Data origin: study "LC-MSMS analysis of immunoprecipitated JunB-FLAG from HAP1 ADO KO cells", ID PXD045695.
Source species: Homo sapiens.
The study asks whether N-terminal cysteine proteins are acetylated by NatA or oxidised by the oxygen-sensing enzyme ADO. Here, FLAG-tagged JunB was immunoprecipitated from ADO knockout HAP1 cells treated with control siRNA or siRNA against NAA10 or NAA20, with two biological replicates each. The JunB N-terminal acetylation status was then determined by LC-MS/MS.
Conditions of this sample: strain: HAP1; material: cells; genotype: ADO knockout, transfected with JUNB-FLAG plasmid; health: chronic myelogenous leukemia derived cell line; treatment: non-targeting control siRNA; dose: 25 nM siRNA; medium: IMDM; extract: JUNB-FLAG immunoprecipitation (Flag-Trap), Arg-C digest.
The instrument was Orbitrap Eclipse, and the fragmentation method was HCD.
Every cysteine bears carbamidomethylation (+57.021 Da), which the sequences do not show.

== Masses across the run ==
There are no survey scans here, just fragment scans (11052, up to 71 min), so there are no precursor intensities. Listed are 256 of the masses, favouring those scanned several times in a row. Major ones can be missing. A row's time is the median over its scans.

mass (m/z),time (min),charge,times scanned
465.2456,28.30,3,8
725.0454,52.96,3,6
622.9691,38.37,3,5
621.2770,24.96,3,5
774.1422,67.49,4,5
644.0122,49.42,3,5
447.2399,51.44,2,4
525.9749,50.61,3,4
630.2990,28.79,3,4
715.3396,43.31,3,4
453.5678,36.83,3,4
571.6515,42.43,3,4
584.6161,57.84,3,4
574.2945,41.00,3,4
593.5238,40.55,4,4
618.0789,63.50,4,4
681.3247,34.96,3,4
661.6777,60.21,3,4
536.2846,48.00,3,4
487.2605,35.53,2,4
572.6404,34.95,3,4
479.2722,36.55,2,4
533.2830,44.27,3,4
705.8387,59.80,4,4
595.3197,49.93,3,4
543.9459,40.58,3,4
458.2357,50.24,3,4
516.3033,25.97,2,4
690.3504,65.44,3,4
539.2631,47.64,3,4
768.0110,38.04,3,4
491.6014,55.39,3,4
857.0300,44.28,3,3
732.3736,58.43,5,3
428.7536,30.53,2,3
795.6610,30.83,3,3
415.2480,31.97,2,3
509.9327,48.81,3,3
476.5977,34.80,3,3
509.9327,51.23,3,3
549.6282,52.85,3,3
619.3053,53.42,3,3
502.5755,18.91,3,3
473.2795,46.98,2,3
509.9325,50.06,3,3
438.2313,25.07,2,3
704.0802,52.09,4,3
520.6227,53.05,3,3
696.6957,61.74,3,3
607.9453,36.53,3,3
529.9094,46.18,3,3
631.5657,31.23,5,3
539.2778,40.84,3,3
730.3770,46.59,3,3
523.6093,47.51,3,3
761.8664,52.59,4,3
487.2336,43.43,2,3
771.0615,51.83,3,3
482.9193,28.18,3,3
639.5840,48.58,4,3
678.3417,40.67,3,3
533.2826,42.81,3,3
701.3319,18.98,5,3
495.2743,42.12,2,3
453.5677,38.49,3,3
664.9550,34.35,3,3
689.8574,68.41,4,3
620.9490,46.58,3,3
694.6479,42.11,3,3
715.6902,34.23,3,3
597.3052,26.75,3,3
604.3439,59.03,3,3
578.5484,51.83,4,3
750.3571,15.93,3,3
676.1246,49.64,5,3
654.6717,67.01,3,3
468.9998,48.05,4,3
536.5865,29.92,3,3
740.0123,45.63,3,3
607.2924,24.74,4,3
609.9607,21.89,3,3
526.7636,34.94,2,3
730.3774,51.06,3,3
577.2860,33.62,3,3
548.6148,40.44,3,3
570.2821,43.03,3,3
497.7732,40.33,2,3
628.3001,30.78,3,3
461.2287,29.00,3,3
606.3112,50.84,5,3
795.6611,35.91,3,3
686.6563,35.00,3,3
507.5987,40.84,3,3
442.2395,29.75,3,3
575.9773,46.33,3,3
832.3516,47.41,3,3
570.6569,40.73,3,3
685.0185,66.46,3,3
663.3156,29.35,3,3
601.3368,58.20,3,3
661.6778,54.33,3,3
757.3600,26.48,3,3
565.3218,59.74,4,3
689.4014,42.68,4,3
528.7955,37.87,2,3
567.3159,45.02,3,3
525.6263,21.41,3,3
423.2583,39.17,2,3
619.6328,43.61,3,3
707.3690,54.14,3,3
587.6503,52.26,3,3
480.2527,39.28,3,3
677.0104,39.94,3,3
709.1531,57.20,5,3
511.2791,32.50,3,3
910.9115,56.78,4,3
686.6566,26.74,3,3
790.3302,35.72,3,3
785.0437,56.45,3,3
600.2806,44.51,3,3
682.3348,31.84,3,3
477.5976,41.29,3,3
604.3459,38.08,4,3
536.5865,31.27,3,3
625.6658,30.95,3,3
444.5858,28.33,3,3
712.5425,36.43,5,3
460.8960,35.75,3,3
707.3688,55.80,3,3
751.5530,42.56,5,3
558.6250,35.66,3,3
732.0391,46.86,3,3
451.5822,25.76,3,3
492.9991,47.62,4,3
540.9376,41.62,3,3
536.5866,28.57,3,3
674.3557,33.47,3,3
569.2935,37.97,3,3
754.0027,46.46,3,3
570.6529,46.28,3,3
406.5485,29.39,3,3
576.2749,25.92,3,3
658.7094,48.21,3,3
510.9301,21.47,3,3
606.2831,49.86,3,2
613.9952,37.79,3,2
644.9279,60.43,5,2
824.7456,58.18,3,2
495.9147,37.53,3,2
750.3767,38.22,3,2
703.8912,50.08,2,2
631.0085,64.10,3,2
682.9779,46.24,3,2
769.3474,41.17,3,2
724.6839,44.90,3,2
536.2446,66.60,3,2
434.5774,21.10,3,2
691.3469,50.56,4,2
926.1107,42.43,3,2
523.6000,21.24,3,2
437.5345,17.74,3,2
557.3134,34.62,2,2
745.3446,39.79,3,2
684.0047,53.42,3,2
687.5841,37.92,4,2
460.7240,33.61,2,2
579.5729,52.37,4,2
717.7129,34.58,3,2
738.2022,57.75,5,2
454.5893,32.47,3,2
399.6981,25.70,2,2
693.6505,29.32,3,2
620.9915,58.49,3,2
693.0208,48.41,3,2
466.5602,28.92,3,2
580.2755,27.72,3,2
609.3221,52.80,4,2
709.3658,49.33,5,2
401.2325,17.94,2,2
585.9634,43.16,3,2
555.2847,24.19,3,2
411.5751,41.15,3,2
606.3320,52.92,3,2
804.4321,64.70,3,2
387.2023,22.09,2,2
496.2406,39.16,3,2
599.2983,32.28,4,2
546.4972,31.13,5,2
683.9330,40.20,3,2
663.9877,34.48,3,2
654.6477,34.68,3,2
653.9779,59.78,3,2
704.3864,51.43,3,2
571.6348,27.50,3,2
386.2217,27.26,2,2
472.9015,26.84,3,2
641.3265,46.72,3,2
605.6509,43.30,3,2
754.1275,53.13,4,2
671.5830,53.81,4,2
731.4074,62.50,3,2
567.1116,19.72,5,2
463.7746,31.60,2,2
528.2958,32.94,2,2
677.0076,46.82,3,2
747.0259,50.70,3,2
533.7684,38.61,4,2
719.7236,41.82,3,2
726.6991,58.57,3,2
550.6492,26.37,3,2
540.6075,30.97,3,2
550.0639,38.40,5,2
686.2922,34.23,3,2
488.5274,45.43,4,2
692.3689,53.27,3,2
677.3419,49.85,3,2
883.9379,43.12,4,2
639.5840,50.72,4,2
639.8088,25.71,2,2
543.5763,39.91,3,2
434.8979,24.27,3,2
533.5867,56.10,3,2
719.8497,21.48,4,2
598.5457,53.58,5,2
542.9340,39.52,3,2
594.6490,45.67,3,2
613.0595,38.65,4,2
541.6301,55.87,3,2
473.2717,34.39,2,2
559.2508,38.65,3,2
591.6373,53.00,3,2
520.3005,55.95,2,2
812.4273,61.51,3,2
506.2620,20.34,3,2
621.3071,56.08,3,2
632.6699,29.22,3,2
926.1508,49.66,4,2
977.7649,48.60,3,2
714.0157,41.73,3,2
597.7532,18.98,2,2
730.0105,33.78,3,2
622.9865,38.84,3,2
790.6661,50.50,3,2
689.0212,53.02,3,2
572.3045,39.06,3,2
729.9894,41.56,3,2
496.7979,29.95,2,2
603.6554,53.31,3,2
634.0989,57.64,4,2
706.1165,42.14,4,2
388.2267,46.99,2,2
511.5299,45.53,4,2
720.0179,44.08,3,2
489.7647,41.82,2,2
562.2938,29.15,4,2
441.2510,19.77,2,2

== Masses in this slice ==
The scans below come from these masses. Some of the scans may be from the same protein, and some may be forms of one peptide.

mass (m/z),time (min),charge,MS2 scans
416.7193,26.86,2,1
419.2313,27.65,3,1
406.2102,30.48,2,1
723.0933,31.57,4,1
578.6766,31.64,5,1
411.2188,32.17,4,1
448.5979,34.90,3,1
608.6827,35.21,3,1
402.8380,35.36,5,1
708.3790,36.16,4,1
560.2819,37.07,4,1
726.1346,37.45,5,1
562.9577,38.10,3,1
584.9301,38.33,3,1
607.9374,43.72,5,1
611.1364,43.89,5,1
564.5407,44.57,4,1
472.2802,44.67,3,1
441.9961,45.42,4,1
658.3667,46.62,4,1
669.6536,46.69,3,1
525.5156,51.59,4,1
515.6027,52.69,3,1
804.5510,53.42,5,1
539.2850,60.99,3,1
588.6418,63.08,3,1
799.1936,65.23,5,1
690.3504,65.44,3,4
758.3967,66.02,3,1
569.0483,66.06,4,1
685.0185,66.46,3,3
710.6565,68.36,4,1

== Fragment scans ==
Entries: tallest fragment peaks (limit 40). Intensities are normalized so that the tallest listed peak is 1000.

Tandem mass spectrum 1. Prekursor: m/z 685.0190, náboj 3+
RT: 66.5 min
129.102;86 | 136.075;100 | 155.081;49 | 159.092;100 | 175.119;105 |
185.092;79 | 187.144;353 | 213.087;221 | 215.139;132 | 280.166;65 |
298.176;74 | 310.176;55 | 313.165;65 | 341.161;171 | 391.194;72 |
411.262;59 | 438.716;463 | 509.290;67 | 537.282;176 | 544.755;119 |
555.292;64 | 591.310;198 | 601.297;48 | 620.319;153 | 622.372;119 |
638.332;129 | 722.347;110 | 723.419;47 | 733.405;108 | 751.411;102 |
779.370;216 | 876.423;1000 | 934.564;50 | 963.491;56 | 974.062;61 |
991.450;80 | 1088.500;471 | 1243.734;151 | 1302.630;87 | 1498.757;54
Identified fragments:
175.12: y1
391.19: y3
591.31: y5
722.35: y6
779.37: y7
876.42: y8
438.72: y8++
991.45: y9
1088.50: y10
544.76: y10++
601.30: y11++
1302.63: y12
1498.76: y14
215.14: b2
555.29: b5
751.41: b7
537.28: b5-H2O
733.41: b7-H2O
187.14: a2
723.42: a7
155.08: int. PG
185.09: int. PD-CO
213.09: int. PD
280.17: int. PVT-H2O
298.18: int. PVT
341.16: int. PGW
411.26: int. PVTL
638.33: int. PGWPVT
159.09: immonium W
Ranked matches: {"TLPGWPVTLPDPGMSLTDR": "almost certain"}
Source protein: Interferon regulatory factor 3 (IRF3, Q14653)

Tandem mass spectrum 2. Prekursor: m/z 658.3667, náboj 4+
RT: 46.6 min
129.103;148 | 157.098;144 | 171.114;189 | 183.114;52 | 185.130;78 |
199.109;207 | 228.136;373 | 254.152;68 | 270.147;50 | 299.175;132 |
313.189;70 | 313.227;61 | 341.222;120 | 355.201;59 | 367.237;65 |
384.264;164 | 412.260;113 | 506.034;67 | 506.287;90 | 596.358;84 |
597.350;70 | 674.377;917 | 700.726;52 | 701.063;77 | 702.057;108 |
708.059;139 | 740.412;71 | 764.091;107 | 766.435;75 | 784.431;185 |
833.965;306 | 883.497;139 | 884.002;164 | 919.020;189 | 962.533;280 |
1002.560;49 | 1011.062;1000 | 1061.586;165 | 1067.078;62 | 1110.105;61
Identified fragments:
596.36: y6
597.35: y11++
784.43: y14++
833.97: y15++
883.50: y16++
919.02: y17++
962.53: y18++
1011.06: y19++
674.38: y19+++
1061.59: y20++
708.06: y20+++
1110.11: y21++
740.41: y21+++
764.09: y22+++
157.10: b2
228.14: b3
341.22: b4
412.26: b5
129.10: a2
313.23: a4
384.26: a5
171.11: int. VA
185.13: int. AL
199.11: int. PT
270.15: int. APT
313.19: int. SKP
355.20: int. PSAV
884.00: y16++ 13C
Ranked matches: {"GVALAPTPSAVVCTLPRESKPGGLPR": "almost certain"}
Source protein: Inactive phospholipase C-like protein 2 (PLCL2, Q9UPR0)

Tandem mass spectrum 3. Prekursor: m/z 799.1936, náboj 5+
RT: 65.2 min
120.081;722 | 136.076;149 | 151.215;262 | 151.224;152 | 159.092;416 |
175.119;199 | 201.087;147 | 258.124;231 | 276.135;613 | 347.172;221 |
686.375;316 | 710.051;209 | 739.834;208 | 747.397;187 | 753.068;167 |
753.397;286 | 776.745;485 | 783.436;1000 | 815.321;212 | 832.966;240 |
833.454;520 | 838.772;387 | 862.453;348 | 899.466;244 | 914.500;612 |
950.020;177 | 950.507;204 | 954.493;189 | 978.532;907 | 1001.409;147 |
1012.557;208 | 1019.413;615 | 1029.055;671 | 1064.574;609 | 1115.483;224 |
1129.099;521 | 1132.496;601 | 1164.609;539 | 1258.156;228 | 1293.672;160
Identified fragments:
175.12: y1
1012.56: y8
783.44: y13++
832.97: y14++
914.50: y15++
950.02: y16++
978.53: y17++
1029.06: y18++
686.38: y18+++
1064.57: y19++
710.05: y19+++
1129.10: y20++
753.07: y20+++
1164.61: y21++
776.75: y21+++
838.77: y22+++
862.45: y23+++
815.32: b7
1019.41: b9
1132.50: b10
1001.41: b9-H2O
201.09: int. AE
258.12: int. AW
276.14: int. FQ
347.17: int. FQA
120.08: immonium F
136.08: immonium Y
159.09: immonium W
753.40: y20+++ 13C
Ranked matches: {"QDAQQEDFGIFQAWAEATGAYVPGRDKPDLPTWKR": "highly likely"}
Source protein: Interferon regulatory factor 3 (IRF3, Q14653)

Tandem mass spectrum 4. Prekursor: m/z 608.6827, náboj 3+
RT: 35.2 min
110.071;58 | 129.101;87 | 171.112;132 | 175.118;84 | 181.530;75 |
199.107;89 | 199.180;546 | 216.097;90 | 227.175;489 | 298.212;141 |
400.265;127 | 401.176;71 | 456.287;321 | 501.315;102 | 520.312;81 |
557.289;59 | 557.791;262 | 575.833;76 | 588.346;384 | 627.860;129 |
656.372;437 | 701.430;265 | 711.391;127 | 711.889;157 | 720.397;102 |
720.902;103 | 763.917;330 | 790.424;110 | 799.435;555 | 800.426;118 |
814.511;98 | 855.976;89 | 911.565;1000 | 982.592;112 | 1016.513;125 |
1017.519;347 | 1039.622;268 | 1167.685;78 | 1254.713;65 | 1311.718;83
Identified fragments:
175.12: y1
400.27: y3
501.32: y4
588.35: y5
701.43: y6
814.51: y7
911.57: y8
456.29: y8++
982.59: y9
1039.62: y10
520.31: y10++
1167.69: y11
1254.71: y12
627.86: y12++
656.37: y13++
720.40: y14++
763.92: y15++
799.44: y16++
855.98: y17++
227.18: b2
298.21: b3
575.83: y11-NH3++
711.39: y14-H2O++
711.89: y14-NH3++
790.42: y16-H2O++
199.18: a2
171.11: int. TP-CO
199.11: int. TP
216.10: int. SQ
401.18: int. QGSQ
720.90: y14++ 13C
Ranked matches: {"LLASQGSQGAPLLSTPKR": "almost certain"}
Source protein: Kinesin-like protein KIF22 (KIF22, Q14807)

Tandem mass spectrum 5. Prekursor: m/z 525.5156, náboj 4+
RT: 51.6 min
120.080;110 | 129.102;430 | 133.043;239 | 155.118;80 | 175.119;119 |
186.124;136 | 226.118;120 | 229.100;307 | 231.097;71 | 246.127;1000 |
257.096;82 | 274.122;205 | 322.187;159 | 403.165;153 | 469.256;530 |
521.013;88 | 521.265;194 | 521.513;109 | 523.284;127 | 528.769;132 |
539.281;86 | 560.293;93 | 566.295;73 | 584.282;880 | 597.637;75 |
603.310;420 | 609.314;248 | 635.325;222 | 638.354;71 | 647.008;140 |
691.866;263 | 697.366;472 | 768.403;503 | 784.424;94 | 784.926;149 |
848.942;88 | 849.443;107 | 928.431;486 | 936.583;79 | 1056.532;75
Identified fragments:
175.12: y1
322.19: y2
469.26: y3
584.28: y4
697.37: y5
768.40: y6
928.43: y7
1056.53: y8
528.77: y8++
635.33: y10++
691.87: y11++
784.42: y13++
523.28: y13+++
848.94: y14++
566.30: y14+++
609.31: y15+++
647.01: y16+++
274.12: b2
403.17: b3
133.04: a1
246.13: a2
521.01: p-H2O++++
186.12: int. GK
120.08: immonium F
521.27: p-H2O++++ 13C
521.51: p-H2O++++ 13C2
784.93: y13++ 13C
849.44: y14++ 13C
Ranked matches: {"CLEEGKLVNKCALDFFR": "almost certain"}
Source protein: NADH dehydrogenase [ubiquinone] 1 alpha subcomplex subunit 8 (NDUFA8, P51970)

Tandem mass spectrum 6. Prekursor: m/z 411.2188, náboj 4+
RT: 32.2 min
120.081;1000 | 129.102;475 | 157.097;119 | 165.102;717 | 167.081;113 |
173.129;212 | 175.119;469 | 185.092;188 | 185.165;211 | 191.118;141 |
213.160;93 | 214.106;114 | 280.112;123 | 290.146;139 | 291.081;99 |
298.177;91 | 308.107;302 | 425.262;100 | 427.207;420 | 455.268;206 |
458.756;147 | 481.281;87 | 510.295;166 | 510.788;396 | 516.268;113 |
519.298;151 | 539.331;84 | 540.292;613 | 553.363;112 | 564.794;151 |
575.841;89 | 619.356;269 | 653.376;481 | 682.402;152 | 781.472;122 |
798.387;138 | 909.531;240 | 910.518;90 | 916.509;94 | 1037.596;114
Identified fragments:
175.12: y1
290.15: y2
427.21: y3
214.11: y3++
540.29: y4
653.38: y5
781.47: y6
909.53: y8
455.27: y8++
1037.60: y9
519.30: y9++
575.84: y10++
619.36: y11++
308.11: b2
510.30: y9-H2O++
510.79: y9-NH3++
280.11: a2
157.10: int. PS-CO
167.08: int. PS-H2O
185.09: int. PS
298.18: int. PSI
120.08: immonium F
Ranked matches: {"FCPSIQGAKIIHDR": "almost certain"}
Source protein: F-box only protein 30 (FBXO30, Q8TB52)

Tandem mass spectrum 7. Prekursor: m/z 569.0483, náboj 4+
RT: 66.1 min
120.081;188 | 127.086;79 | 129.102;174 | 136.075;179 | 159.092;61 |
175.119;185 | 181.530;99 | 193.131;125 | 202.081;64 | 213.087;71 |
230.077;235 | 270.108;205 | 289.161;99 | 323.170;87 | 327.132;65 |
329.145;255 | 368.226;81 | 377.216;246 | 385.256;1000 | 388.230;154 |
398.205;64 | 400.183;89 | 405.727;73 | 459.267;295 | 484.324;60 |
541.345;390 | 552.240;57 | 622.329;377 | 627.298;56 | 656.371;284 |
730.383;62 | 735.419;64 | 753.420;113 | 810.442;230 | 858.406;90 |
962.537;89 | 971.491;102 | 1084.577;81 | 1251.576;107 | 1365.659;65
Identified fragments:
175.12: y1
385.26: y3
193.13: y3++
484.32: y4
541.35: y5
656.37: y6
753.42: y7
377.22: y7++
810.44: y8
405.73: y8++
230.08: b2
329.15: b3
400.18: b4
1251.58: b10
368.23: y3-NH3
735.42: y7-H2O
858.41: b15-NH3++
202.08: a2
213.09: int. PD
270.11: int. GPD
327.13: int. GPDG
120.08: immonium F
159.09: immonium W
Ranked matches: {"NDVAWNFEKFLVGPDGVPLR": "almost certain"}
Source protein: Glutathione peroxidase 1 (GPX1, P07203)

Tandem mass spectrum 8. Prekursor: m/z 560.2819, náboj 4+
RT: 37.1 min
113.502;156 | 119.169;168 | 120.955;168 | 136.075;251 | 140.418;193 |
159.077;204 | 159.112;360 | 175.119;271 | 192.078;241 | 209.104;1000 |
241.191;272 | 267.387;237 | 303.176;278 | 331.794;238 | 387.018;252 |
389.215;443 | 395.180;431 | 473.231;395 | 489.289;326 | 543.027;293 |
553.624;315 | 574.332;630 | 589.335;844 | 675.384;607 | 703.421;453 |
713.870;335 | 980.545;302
Identified fragments:
175.12: y1
303.18: y3
574.33: y6
675.38: y7
209.10: b2
395.18: b3
Ranked matches: {"AHWPTSFHEDKQVTSALAGR": "highly likely"}
Source protein: Probable inactive tRNA-specific adenosine deaminase-like protein 3 (ADAT3, Q96EY9)

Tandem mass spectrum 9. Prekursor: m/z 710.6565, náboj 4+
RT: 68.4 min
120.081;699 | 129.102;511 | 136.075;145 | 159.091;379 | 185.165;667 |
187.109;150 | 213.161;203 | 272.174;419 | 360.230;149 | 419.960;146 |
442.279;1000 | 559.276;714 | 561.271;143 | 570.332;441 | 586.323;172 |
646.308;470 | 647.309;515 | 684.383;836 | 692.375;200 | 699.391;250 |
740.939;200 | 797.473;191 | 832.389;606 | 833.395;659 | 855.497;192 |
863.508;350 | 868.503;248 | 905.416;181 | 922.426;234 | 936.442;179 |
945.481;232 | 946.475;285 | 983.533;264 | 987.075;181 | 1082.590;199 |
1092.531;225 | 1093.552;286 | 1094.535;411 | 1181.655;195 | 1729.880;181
Identified fragments:
272.17: y2
442.28: y4
570.33: y5
684.38: y6
797.47: y7
868.50: y8
983.53: y9
1082.59: y10
1181.66: y11
863.51: y16++
586.32: b6
360.23: int. LFV
120.08: immonium F
Ranked matches: {"LKESGAINTSLFVLGKVVDALNQGLPR": "highly likely"}
Source protein: Kinesin-like protein KIF22 (KIF22, Q14807)

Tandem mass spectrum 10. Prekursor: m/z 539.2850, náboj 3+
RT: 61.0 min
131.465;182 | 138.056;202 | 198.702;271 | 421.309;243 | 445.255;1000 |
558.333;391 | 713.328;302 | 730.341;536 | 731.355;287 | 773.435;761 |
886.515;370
Identified fragments:
445.26: y4
773.44: y7
886.52: y8
730.34: b8
Ranked matches: {"SGGSIDNVLSQIAAQR": "highly likely"}
Source protein: Ankyrin repeat and SAM domain-containing protein 6 (ANKS6, Q68DC2)

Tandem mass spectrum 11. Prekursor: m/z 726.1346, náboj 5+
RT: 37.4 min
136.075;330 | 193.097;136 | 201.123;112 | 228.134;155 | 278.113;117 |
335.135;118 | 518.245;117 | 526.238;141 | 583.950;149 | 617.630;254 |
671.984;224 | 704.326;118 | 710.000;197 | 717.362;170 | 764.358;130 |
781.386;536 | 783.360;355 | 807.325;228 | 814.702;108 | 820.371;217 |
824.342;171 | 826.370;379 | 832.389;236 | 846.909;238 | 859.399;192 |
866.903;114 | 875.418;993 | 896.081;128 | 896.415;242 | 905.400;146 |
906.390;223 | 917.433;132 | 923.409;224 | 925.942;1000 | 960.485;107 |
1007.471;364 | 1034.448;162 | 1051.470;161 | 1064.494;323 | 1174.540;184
Identified fragments:
717.36: y7
832.39: y8
960.49: y9
781.39: y15++
846.91: y16++
875.42: y17++
583.95: y17+++
925.94: y18++
617.63: y18+++
1007.47: y19++
671.98: y19+++
1064.49: y20++
710.00: y20+++
764.36: y21+++
1174.54: y22++
783.36: y22+++
826.37: y23+++
859.40: y24+++
824.34: b6
923.41: b7
1051.47: b8
526.24: b8++
866.90: y17-NH3++
917.43: y18-NH3++
518.25: b4-NH3
905.40: b7-H2O
906.39: b7-NH3
1034.45: b8-NH3
228.13: int. VQ
278.11: int. YN
335.14: int. GYN
136.08: immonium Y
Ranked matches: {"QKFMCEVQVEGYNYTGMGNSTNKKDAQSNAAR": "highly likely"}
Source protein: ATP-dependent RNA helicase A (DHX9, Q08211)

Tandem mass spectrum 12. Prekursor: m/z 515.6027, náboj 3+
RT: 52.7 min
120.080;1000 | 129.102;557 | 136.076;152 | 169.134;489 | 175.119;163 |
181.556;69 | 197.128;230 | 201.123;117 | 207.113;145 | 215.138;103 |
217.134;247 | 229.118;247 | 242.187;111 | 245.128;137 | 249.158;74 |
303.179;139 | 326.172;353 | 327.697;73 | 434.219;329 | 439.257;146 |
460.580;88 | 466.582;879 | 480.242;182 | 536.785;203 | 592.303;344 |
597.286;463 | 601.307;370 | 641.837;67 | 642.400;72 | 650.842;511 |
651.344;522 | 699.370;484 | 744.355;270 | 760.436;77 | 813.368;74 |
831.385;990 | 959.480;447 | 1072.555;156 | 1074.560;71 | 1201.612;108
Identified fragments:
175.12: y1
303.18: y2
434.22: y3
597.29: y4
744.36: y5
831.39: y6
959.48: y7
480.24: y7++
1072.56: y8
536.79: y8++
1201.61: y9
601.31: y9++
650.84: y10++
699.37: y11++
466.58: y11+++
245.13: b2
813.37: y6-H2O
592.30: y9-H2O++
641.84: y10-H2O++
217.13: a2
169.13: int. PV-CO
197.13: int. PV
201.12: int. VE-CO
229.12: int. VE
242.19: int. IK
326.17: int. PVE
439.26: int. PVEI
120.08: immonium F
136.08: immonium Y
651.34: y10++ 13C
Ranked matches: {"FPVEIKSFYMQR": "almost certain"}
Source protein: Asparagine--tRNA ligase, cytoplasmic (NARS1, O43776)

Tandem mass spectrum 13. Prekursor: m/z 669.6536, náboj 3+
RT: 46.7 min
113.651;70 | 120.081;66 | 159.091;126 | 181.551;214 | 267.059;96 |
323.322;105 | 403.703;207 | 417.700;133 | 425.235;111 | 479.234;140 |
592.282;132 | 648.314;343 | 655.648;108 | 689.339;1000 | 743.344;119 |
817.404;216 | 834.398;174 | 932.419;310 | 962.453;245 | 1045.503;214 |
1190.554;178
Identified fragments:
592.28: y5
689.34: y6
817.40: y7
932.42: y8
1045.50: y9
648.31: b6
834.40: b7
417.70: b7++
962.45: b8
1190.55: b10
743.34: b13-NH3++
159.09: immonium W
Ranked matches: {"GYRAAEWQLDQPSWSGR": "highly likely"}
Source protein: Adaptin ear-binding coat-associated protein 2 (NECAP2, Q9NVZ3)

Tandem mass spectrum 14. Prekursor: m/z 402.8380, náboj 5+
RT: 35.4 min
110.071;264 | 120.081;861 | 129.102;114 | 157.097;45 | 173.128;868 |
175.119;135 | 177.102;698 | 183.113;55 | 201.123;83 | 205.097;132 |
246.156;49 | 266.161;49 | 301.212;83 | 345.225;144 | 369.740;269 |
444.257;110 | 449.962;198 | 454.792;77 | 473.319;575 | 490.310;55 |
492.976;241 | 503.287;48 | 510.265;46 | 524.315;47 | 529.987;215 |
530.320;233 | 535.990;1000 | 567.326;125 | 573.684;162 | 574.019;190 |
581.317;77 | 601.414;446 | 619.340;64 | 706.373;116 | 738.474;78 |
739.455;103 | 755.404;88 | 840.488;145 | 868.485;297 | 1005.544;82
Identified fragments:
175.12: y1
246.16: y2
345.23: y3
473.32: y4
601.41: y5
301.21: y5++
738.47: y6
369.74: y6++
454.79: y8++
490.31: y9++
449.96: y12+++
492.98: y13+++
535.99: y14+++
573.68: y15+++
205.10: b2
177.10: a2
173.13: int. SL-CO
183.11: int. SL-H2O
201.12: int. SL
266.16: int. HK
110.07: immonium H
120.08: immonium F
574.02: y15+++ 13C
Ranked matches: {"GFSLEELRVAGIHKKVAR": "almost certain"}
Source protein: Large ribosomal subunit protein eL13 (RPL13, P26373)

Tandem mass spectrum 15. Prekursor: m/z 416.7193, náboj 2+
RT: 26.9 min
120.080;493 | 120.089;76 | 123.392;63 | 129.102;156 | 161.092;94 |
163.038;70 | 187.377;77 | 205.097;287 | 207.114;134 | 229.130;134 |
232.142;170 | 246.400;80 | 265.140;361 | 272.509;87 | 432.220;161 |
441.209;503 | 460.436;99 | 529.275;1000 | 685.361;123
Identified fragments:
232.14: y2
432.22: y4
529.28: y5
265.14: y5++
685.36: y7
205.10: b2
120.08: immonium F
Ranked matches: {"FGVPAEGR": "almost certain"}
Source protein: Heat shock protein beta-8 (HSPB8, Q9UJY1)

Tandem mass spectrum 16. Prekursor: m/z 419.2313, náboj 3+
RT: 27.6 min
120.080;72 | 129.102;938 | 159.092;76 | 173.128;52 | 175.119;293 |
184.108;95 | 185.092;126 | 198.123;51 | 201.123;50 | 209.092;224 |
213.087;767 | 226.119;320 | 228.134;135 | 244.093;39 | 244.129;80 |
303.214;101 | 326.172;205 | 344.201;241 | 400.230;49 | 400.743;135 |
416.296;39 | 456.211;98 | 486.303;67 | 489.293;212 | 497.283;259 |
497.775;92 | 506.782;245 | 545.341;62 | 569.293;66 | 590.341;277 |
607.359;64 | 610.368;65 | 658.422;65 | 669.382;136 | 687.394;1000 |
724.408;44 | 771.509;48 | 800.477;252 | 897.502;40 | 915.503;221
Identified fragments:
175.12: y1
303.21: y2
489.29: y3
590.34: y4
687.39: y5
344.20: y5++
800.48: y6
400.74: y6++
915.50: y7
506.78: y8++
244.13: b2
456.21: b4
569.29: b5
669.38: y5-H2O
897.50: y7-H2O
497.78: y8-H2O++
226.12: b2-H2O
185.09: int. PD-CO
213.09: int. PD
326.17: int. PDL
159.09: immonium W
Ranked matches: {"DKPDLPTWKR": "almost certain"}
Source protein: Interferon regulatory factor 3 (IRF3, Q14653)

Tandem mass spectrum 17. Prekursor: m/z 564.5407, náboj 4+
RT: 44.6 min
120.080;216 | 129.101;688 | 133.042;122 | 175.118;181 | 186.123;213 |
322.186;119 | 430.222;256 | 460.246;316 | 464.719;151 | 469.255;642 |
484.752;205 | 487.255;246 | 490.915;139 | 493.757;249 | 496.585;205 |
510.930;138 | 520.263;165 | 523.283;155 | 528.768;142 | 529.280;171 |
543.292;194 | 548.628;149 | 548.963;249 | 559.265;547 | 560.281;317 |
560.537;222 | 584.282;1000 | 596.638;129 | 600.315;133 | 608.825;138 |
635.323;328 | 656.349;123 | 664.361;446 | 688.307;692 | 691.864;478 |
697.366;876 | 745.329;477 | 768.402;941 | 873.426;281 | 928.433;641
Compared with scan 5, the neutral mass is about 156.10 Da heavier. The peaks in common include that scan's y4, y5, y6, y7, y8++, y10++, y11++ and y13+++. Shifted by that mass: that scan's b2 to 430.22 (b3 here), b3 to 559.27 (b4 here).
Identified fragments:
175.12: y1
322.19: y2
469.26: y3
584.28: y4
697.37: y5
768.40: y6
928.43: y7
464.72: y7++
528.77: y8++
635.32: y10++
691.86: y11++
523.28: y13+++
430.22: b3
559.27: b4
688.31: b5
745.33: b6
873.43: b7
493.76: b8++
543.29: b9++
600.32: b10++
664.36: b11++
496.59: b12+++
520.26: b13+++
484.75: b8-H2O++
560.28: p-NH3++++
186.12: int. GK
120.08: immonium F
133.04: immonium C(cam)
560.54: p-NH3++++ 13C
Ranked matches: {"RCLEEGKLVNKCALDFFR": "almost certain"}
Source protein: NADH dehydrogenase [ubiquinone] 1 alpha subcomplex subunit 8 (NDUFA8, P51970)

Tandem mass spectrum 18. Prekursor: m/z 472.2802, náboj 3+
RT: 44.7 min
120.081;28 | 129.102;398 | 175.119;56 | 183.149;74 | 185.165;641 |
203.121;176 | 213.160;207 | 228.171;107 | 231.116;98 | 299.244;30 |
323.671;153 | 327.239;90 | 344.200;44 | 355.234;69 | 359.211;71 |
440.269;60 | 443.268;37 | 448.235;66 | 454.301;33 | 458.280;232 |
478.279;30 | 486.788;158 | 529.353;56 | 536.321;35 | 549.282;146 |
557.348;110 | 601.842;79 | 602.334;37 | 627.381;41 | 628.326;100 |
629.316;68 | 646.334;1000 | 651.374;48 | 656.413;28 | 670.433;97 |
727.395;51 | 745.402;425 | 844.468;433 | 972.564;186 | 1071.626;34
Identified fragments:
175.12: y1
448.24: y3
549.28: y4
646.33: y5
323.67: y5++
745.40: y6
844.47: y7
972.56: y8
486.79: y8++
1071.63: y9
536.32: y9++
601.84: y10++
651.37: y11++
213.16: b2
344.20: b3
443.27: b4
670.43: b6
628.33: y5-H2O
727.40: y6-H2O
185.17: a2
203.12: int. VM-CO
228.17: int. VK
231.12: int. VM
327.24: int. VKV
359.21: int. MVK
458.28: int. VMVK
Ranked matches: {"LVMVKVVPTCLR": "almost certain"}
Source protein: Interferon regulatory factor 3 (IRF3, Q14653)

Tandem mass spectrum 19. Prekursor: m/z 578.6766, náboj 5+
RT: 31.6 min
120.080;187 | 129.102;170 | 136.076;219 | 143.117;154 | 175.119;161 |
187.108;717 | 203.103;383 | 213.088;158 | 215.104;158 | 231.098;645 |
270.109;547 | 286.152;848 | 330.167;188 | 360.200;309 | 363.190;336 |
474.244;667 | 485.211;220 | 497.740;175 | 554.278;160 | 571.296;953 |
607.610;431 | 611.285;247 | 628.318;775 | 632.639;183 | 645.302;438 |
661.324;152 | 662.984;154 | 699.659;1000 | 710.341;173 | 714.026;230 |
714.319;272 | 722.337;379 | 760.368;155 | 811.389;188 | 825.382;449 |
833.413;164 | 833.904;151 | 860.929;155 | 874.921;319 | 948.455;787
Identified fragments:
175.12: y1
360.20: y3
474.24: y4
571.30: y5
286.15: y5++
628.32: y6
363.19: y7++
497.74: y10++
231.10: b2
330.17: b3
825.38: b14++
874.92: b15++
948.46: b16++
632.64: b16+++
722.34: b19+++
611.29: y6-NH3
213.09: b2-H2O
203.10: a2
270.11: int. PDG
120.08: immonium F
Ranked matches: {"TEVVCKQCEAHLGHVFPDGPGPNGQR": "highly likely"}
Source protein: Methionine-R-sulfoxide reductase B2, mitochondrial (MSRB2, Q9Y3D2)

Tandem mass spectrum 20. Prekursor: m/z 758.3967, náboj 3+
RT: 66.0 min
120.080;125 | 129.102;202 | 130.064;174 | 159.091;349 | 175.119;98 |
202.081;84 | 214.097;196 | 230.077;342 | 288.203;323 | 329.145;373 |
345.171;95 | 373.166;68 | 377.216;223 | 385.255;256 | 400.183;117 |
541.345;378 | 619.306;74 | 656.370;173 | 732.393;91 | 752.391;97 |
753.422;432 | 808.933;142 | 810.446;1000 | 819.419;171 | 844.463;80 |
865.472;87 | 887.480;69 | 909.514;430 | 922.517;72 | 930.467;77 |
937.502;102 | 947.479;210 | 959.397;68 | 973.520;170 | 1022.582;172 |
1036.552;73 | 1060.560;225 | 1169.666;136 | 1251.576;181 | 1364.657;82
Same neutral mass as scan 7, at another charge and at about the same time. The peaks in common include scan 7's b10, y1, y3, y5, y6, y7, y7++ and y8.
Identified fragments:
175.12: y1
288.20: y2
385.26: y3
541.35: y5
656.37: y6
753.42: y7
377.22: y7++
810.45: y8
909.51: y9
1169.67: y11
844.46: y15++
937.50: y16++
230.08: b2
329.15: b3
400.18: b4
1251.58: b10
1364.66: b11
202.08: a2
752.39: p-H2O+++
120.08: immonium F
159.09: immonium W
Ranked matches: {"NDVAWNFEKFLVGPDGVPLR": "almost certain"}
Source protein: Glutathione peroxidase 1 (GPX1, P07203)

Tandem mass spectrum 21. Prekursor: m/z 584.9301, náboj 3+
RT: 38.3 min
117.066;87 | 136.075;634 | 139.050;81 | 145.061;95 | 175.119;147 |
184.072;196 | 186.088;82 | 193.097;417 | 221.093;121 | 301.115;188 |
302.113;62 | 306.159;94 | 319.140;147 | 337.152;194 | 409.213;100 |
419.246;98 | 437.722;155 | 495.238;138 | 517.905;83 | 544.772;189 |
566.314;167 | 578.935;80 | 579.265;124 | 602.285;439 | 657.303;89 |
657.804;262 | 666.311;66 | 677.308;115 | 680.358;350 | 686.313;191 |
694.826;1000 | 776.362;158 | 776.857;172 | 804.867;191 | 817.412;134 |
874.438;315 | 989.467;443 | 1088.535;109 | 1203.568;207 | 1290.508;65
Identified fragments:
175.12: y1
306.16: y2
419.25: y3
566.31: y4
680.36: y5
817.41: y6
409.21: y6++
874.44: y7
437.72: y7++
989.47: y8
495.24: y8++
1088.54: y9
544.77: y9++
1203.57: y10
602.29: y10++
666.31: y11++
694.83: y12++
776.36: y13++
517.91: y13+++
804.87: y14++
145.06: b2
657.30: y11-H2O++
657.80: y11-NH3++
686.31: y12-NH3++
184.07: b3-H2O
117.07: a2
578.94: p-H2O+++
186.09: int. GQ
193.10: int. GY-CO
221.09: int. GY
301.12: int. GQD
136.08: immonium Y
579.27: p-H2O+++ 13C
776.86: y13++ 13C
Ranked matches: {"GSGYGQDVDGHNFIMR": "almost certain"}
Source protein: CMP-N-acetylneuraminate-beta-galactosamide-alpha-2,3-sialyltransferase 2 (ST3GAL2, Q16842)

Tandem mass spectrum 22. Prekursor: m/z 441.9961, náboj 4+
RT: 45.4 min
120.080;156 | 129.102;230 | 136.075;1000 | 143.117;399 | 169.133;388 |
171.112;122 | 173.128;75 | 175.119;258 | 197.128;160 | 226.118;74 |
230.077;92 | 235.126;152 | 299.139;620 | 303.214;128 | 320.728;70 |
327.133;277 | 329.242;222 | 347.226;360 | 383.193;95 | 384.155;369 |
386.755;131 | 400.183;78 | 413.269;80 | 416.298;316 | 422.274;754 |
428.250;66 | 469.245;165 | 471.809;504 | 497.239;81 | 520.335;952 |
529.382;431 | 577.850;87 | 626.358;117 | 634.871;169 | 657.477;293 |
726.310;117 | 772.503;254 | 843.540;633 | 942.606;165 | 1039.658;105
Identified fragments:
175.12: y1
303.21: y2
416.30: y3
529.38: y4
657.48: y5
329.24: y5++
772.50: y6
386.76: y6++
843.54: y7
422.27: y7++
942.61: y8
471.81: y8++
1039.66: y9
520.34: y9++
347.23: y9+++
577.85: y10++
634.87: y11++
327.13: b2
384.16: b3
497.24: b4
726.31: b6
320.73: y5-NH3++
413.27: y7-H2O++
626.36: y11-NH3++
299.14: a2
469.25: a4
143.12: int. GI-CO
169.13: int. PV-CO
171.11: int. GI
197.13: int. PV
230.08: int. ND
383.19: int. DPVA
400.18: int. GIND
428.25: int. ADKL
136.08: immonium Y
Ranked matches: {"YYGINDPVADKLLKR": "almost certain"}
Source protein: Pre-mRNA-splicing factor RBM22 (RBM22, Q9NW64)

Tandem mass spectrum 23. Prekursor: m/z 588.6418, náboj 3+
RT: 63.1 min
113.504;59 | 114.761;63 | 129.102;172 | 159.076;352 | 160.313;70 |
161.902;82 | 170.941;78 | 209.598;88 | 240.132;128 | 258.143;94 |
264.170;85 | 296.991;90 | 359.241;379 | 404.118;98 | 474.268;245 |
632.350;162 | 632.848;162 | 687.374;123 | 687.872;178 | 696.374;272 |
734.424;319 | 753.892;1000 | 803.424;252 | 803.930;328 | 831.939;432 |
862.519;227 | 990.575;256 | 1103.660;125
Identified fragments:
359.24: y3
474.27: y4
734.42: y6
862.52: y7
990.58: y8
1103.66: y9
632.35: y10++
696.37: y11++
753.89: y12++
803.42: y13++
831.94: y14++
159.08: b2
258.14: b3
687.37: y11-H2O++
687.87: y11-NH3++
240.13: b3-H2O
632.85: y10++ 13C
803.93: y13++ 13C
Ranked matches: {"TGVDQCIQKFLDIAR": "almost certain"}
Source protein: Mediator of RNA polymerase II transcription subunit 28 (MED28, Q9H204)

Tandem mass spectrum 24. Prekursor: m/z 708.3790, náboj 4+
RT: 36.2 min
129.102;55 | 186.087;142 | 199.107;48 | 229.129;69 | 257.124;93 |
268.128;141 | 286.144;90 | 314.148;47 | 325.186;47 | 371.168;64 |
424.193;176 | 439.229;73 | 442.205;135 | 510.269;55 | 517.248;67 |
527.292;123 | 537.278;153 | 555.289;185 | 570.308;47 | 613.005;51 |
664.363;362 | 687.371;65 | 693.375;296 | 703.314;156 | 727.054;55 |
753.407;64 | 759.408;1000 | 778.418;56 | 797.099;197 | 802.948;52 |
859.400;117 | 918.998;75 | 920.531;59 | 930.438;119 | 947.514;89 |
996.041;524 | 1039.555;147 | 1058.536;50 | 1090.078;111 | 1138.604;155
Identified fragments:
517.25: y7
703.31: y9
859.40: y11
930.44: y12
1058.54: y13
778.42: y19++
919.00: y22++
613.01: y22+++
947.51: y23++
996.04: y24++
664.36: y24+++
1039.56: y25++
693.38: y25+++
1090.08: y26++
727.05: y26+++
1138.60: y27++
759.41: y27+++
797.10: y28+++
186.09: b3
257.12: b4
314.15: b5
371.17: b6
442.21: b7
555.29: b8
424.19: b7-H2O
537.28: b8-H2O
229.13: a4
527.29: a8
199.11: int. PT
Ranked matches: {"GGAAGGALPTSPGPALGAKGALKAGVGEGGGGGGR": "almost certain"}
Source protein: Inactive phospholipase C-like protein 2 (PLCL2, Q9UPR0)

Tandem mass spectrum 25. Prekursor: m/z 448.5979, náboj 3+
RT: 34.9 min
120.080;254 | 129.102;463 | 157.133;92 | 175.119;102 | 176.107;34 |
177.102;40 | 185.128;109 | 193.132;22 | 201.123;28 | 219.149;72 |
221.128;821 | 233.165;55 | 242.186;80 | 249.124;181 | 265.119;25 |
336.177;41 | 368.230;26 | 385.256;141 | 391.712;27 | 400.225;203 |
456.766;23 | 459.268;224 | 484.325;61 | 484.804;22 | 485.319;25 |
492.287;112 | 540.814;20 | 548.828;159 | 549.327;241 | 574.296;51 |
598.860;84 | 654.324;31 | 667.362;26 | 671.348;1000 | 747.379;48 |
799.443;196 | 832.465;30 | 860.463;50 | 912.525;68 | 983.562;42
Identified fragments:
175.12: y1
385.26: y3
193.13: y3++
484.33: y4
484.80: y8++
549.33: y9++
598.86: y10++
747.38: b6
860.46: b7
368.23: y3-NH3
540.81: y9-NH3++
219.15: a2
832.47: a7
120.08: immonium F
Ranked matches: {"FVERQSIVPLR": "almost certain"}
Source protein: Disintegrin and metalloproteinase domain-containing protein 22 (ADAM22, Q9P0K1)

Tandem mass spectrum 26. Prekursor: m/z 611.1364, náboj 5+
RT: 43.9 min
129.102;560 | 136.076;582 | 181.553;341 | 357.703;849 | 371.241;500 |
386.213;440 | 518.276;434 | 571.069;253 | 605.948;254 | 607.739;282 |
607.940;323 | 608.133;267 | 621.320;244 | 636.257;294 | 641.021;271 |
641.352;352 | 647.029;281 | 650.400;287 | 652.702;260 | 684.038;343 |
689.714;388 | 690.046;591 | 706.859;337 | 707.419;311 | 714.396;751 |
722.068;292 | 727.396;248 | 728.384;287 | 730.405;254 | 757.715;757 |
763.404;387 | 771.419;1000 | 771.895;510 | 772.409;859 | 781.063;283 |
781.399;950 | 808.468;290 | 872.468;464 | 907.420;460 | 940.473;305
Identified fragments:
371.24: y3
518.28: y4
714.40: y6
357.70: y6++
771.42: y7
386.21: y7++
872.47: y8
772.41: y22+++
706.86: b14++
763.40: b15++
647.03: b19+++
689.71: b20+++
727.40: b21+++
650.40: y6-CH4SO
707.42: y7-CH4SO
808.47: y8-CH4SO
607.74: p-NH3^5
607.94: p-NH3^5 13C
690.05: b20+++ 13C
Ranked matches: {"KPSAPKKGDSSAEELKLATQLTGPVM(+15.99)PVR": "highly likely"}
Source protein: Large ribosomal subunit protein eL13 (RPL13, P26373)

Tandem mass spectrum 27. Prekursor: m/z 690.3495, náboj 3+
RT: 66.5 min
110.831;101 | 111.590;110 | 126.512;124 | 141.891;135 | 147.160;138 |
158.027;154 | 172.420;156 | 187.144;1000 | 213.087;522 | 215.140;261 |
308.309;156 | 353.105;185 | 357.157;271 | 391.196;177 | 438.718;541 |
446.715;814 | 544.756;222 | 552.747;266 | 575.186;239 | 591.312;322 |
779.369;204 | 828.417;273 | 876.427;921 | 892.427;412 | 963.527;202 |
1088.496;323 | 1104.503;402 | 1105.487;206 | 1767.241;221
Relative to scan 1, the neutral mass is about 15.99 Da heavier. Shared peaks include scan 1's b2, y3 and y5. Moved by the same mass, divided by the ion's charge: that scan's y8 to 892.43, y8++ to 446.72, y10 to 1104.50.
Identified fragments:
391.20: y3
591.31: y5
892.43: y8
446.72: y8++
1104.50: y10
215.14: b2
187.14: a2
213.09: int. PD
Ranked matches: {"TLPGWPVTLPDPGM(+15.99)SLTDR": "more likely than not", "TLPGWPVTLPDP(+15.99)GMSLTDR": "less likely", "TLP(+15.99)GWPVTLPDPGMSLTDR": "less likely"}
The peaks do not settle the modification site.
Source protein: Interferon regulatory factor 3 (IRF3, Q14653)

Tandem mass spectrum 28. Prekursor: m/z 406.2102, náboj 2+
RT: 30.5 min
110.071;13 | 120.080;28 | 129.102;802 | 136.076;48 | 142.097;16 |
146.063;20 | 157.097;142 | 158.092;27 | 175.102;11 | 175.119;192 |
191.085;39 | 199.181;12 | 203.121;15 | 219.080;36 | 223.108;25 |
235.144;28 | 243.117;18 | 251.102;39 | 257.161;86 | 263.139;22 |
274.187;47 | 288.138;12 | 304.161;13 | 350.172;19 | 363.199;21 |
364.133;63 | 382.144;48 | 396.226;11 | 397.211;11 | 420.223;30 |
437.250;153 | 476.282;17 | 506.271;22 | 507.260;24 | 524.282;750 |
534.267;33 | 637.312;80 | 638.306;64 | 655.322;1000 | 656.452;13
Identified fragments:
175.12: y1
274.19: y2
437.25: y3
524.28: y4
655.32: y5
157.10: b2
288.14: b3
158.09: y1-NH3
257.16: y2-NH3
420.22: y3-NH3
506.27: y4-H2O
507.26: y4-NH3
129.10: a2
191.09: int. MS-CO
219.08: int. MS
223.11: int. SY-CO
235.14: int. YV-CO
251.10: int. SY
263.14: int. YV
350.17: int. SYV
364.13: int. MSY-H2O
382.14: int. MSY
136.08: immonium Y
Ranked matches: {"GVMSYVR": "almost certain"}
Source protein: Interferon regulatory factor 3 (IRF3, Q14653)

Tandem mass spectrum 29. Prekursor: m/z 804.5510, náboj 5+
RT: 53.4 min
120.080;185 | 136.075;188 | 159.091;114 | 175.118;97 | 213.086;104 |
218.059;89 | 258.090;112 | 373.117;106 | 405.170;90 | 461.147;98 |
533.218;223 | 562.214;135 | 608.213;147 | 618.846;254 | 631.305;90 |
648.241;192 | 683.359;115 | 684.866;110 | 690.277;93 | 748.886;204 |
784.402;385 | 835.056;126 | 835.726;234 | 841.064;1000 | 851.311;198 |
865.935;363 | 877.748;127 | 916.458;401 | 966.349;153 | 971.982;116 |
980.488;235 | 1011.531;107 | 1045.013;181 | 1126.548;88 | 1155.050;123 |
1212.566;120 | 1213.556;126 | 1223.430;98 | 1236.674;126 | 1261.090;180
Identified fragments:
175.12: y1
683.36: y6
1011.53: y9
1236.67: y11
618.85: y11++
748.89: y13++
784.40: y14++
865.94: y15++
916.46: y16++
980.49: y17++
1045.01: y18++
1126.55: y19++
1155.05: y20++
1212.57: y21++
1261.09: y22++
841.06: y22+++
218.06: b2
461.15: b4
608.21: b5
851.31: b7
966.35: b8
1223.43: b10
971.98: y17-NH3++
213.09: int. DP
258.09: int. PC
373.12: int. DPC
533.22: int. PCFQ
562.21: int. PDGYE
690.28: int. PDGYEQ
120.08: immonium F
136.08: immonium Y
159.09: immonium W
Ranked matches: {"GCQDFGWDPCFQPDGYEQTYAEMPKAEKNAVSHR": "almost certain"}
Source protein: Inosine triphosphate pyrophosphatase (ITPA, Q9BY32)

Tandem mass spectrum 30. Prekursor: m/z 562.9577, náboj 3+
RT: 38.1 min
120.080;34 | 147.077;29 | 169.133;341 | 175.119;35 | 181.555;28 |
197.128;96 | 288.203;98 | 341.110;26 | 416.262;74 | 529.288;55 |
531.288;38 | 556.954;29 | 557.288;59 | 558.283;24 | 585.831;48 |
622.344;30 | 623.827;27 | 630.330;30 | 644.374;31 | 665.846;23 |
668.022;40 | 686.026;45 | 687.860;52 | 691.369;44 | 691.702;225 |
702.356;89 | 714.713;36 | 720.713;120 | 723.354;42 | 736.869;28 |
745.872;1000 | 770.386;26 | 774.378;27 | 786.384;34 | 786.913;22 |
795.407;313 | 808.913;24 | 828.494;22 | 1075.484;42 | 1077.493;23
Identified fragments:
175.12: y1
288.20: y2
416.26: y3
531.29: y4
644.37: y5
828.49: y7
622.34: y11++
702.36: y12++
745.87: y13++
795.41: y14++
197.13: b2
736.87: y13-H2O++
169.13: a2
556.95: p-H2O+++
557.29: p-NH3+++
Ranked matches: {"PVSCSGRDALLDQIR": "almost certain"}
Source protein: Actin nucleation-promoting factor WASL (WASL, O00401)

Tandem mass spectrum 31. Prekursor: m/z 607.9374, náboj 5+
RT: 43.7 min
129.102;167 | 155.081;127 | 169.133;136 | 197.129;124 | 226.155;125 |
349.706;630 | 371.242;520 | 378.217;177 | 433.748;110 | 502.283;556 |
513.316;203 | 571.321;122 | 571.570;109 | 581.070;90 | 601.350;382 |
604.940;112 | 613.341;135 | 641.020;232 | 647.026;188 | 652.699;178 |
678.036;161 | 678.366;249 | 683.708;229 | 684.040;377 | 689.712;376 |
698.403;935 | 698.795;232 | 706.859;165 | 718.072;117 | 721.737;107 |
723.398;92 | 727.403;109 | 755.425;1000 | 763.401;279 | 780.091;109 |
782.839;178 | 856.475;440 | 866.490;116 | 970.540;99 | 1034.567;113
Against scan 26, this peptide measures about 15.99 Da lighter. Recurring here: scan 26's b14++, b15++, b19+++, b20+++, b21+++ and y3. Moved by the same mass, divided by the ion's charge: scan 26's y4 to 502.28, y6 to 698.40, y6++ to 349.71, y7 to 755.43, y7++ to 378.22.
Identified fragments:
371.24: y3
502.28: y4
601.35: y5
698.40: y6
349.71: y6++
755.43: y7
378.22: y7++
856.48: y8
226.16: b2
706.86: b14++
763.40: b15++
613.34: b18+++
647.03: b19+++
689.71: b20+++
727.40: b21+++
780.09: b23+++
155.08: int. GP
169.13: int. PV-CO
197.13: int. PV
Ranked matches: {"KPSAPKKGDSSAEELKLATQLTGPVMPVR": "highly likely"}
Source protein: Large ribosomal subunit protein eL13 (RPL13, P26373)

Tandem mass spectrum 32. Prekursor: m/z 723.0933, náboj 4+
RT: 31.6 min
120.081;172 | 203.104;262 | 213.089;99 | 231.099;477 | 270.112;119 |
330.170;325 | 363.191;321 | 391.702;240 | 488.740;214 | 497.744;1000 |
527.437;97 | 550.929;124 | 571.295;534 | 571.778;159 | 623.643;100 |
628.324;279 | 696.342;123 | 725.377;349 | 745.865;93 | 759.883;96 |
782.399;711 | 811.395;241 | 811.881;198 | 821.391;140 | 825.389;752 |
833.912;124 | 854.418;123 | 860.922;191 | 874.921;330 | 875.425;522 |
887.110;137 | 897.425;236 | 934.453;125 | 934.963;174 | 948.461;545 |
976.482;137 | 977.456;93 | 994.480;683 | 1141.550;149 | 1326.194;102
Same neutral mass as scan 19, in a different charge state and at about the same time. Recurring here: scan 19's b3, b14++, b15++, b16++, y5, y6, y7++ and y10++.
Identified fragments:
571.30: y5
628.32: y6
725.38: y7
363.19: y7++
782.40: y8
391.70: y8++
897.43: y9
994.48: y10
497.74: y10++
1141.55: y11
887.11: y24+++
231.10: b2
330.17: b3
825.39: b14++
874.92: b15++
948.46: b16++
976.48: y10-H2O
977.46: y10-NH3
488.74: y10-H2O++
833.91: y16-H2O++
934.45: y18-NH3++
213.09: b2-H2O
203.10: a2
270.11: int. PDG
120.08: immonium F
875.43: b15++ 13C
934.96: y18-NH3++ 13C
Ranked matches: {"TEVVCKQCEAHLGHVFPDGPGPNGQR": "highly likely"}
Source protein: Methionine-R-sulfoxide reductase B2, mitochondrial (MSRB2, Q9Y3D2)

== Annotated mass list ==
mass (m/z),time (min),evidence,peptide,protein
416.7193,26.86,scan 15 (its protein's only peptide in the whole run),FGVPAEGR,HSPB8 (rests on one peptide)
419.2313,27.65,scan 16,DKPDLPTWKR,IRF3
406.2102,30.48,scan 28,GVMSYVR,IRF3
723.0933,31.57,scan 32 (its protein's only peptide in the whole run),TEVVCKQCEAHLGHVFPDGPGPNGQR,MSRB2 (rests on one peptide)
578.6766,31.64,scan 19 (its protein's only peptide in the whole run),TEVVCKQCEAHLGHVFPDGPGPNGQR,MSRB2 (rests on one peptide)
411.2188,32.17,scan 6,FCPSIQGAKIIHDR,FBXO30
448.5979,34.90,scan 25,FVERQSIVPLR,ADAM22
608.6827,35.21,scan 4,LLASQGSQGAPLLSTPKR,KIF22
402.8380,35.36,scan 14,GFSLEELRVAGIHKKVAR,RPL13
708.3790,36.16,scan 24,GGAAGGALPTSPGPALGAKGALKAGVGEGGGGGGR,PLCL2
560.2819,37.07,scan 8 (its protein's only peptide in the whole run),AHWPTSFHEDKQVTSALAGR,ADAT3 (rests on one peptide)
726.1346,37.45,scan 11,QKFMCEVQVEGYNYTGMGNSTNKKDAQSNAAR,DHX9
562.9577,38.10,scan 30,PVSCSGRDALLDQIR,WASL
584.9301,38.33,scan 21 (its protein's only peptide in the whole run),GSGYGQDVDGHNFIMR,ST3GAL2 (rests on one peptide)
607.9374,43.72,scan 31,KPSAPKKGDSSAEELKLATQLTGPVMPVR,RPL13
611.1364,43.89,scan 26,KPSAPKKGDSSAEELKLATQLTGPVM(+15.99)PVR,RPL13
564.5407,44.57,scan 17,RCLEEGKLVNKCALDFFR,NDUFA8
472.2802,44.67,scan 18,LVMVKVVPTCLR,IRF3
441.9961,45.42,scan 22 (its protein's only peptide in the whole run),YYGINDPVADKLLKR,RBM22 (rests on one peptide)
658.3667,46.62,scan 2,GVALAPTPSAVVCTLPRESKPGGLPR,PLCL2
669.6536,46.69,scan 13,GYRAAEWQLDQPSWSGR,NECAP2
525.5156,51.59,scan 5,CLEEGKLVNKCALDFFR,NDUFA8
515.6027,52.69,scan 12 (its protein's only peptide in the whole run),FPVEIKSFYMQR,NARS1 (rests on one peptide)
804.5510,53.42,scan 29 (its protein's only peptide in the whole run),GCQDFGWDPCFQPDGYEQTYAEMPKAEKNAVSHR,ITPA (rests on one peptide)
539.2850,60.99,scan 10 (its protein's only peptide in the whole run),SGGSIDNVLSQIAAQR,ANKS6 (rests on one peptide)
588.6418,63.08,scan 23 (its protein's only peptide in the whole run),TGVDQCIQKFLDIAR,MED28 (rests on one peptide)
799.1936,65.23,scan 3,QDAQQEDFGIFQAWAEATGAYVPGRDKPDLPTWKR,IRF3
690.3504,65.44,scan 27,TLPGWPVTLPDPGM(+15.99)SLTDR (site uncertain),IRF3
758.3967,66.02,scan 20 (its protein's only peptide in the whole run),NDVAWNFEKFLVGPDGVPLR,GPX1 (rests on one peptide)
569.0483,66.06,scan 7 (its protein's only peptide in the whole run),NDVAWNFEKFLVGPDGVPLR,GPX1 (rests on one peptide)
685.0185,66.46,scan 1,TLPGWPVTLPDPGMSLTDR,IRF3
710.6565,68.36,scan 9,LKESGAINTSLFVLGKVVDALNQGLPR,KIF22

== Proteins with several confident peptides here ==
- Scans 1, 3, 16, 18, 27 and 28: 5 peptides of Interferon regulatory factor 3 (IRF3, Q14653). These scans cover residues 44-78, 237-262 and 362-373 of its 427 residues.
- Scans 2 and 24: 2 peptides of Inactive phospholipase C-like protein 2 (PLCL2, Q9UPR0). These scans cover residues 7-41 and 78-103 of its 1127 residues.
- Scans 4 and 9: 2 peptides of Kinesin-like protein KIF22 (KIF22, Q14807). These scans cover residues 291-317 and 449-466 of its 665 residues.
- Scans 5 and 17: 2 peptides of NADH dehydrogenase [ubiquinone] 1 alpha subcomplex subunit 8 (NDUFA8, P51970). These scans cover residues 55-72 of its 172 residues.
- Scans 14, 26 and 31: 2 peptides of Large ribosomal subunit protein eL13 (RPL13, P26373). These scans cover residues 75-92 and 130-158 of its 211 residues.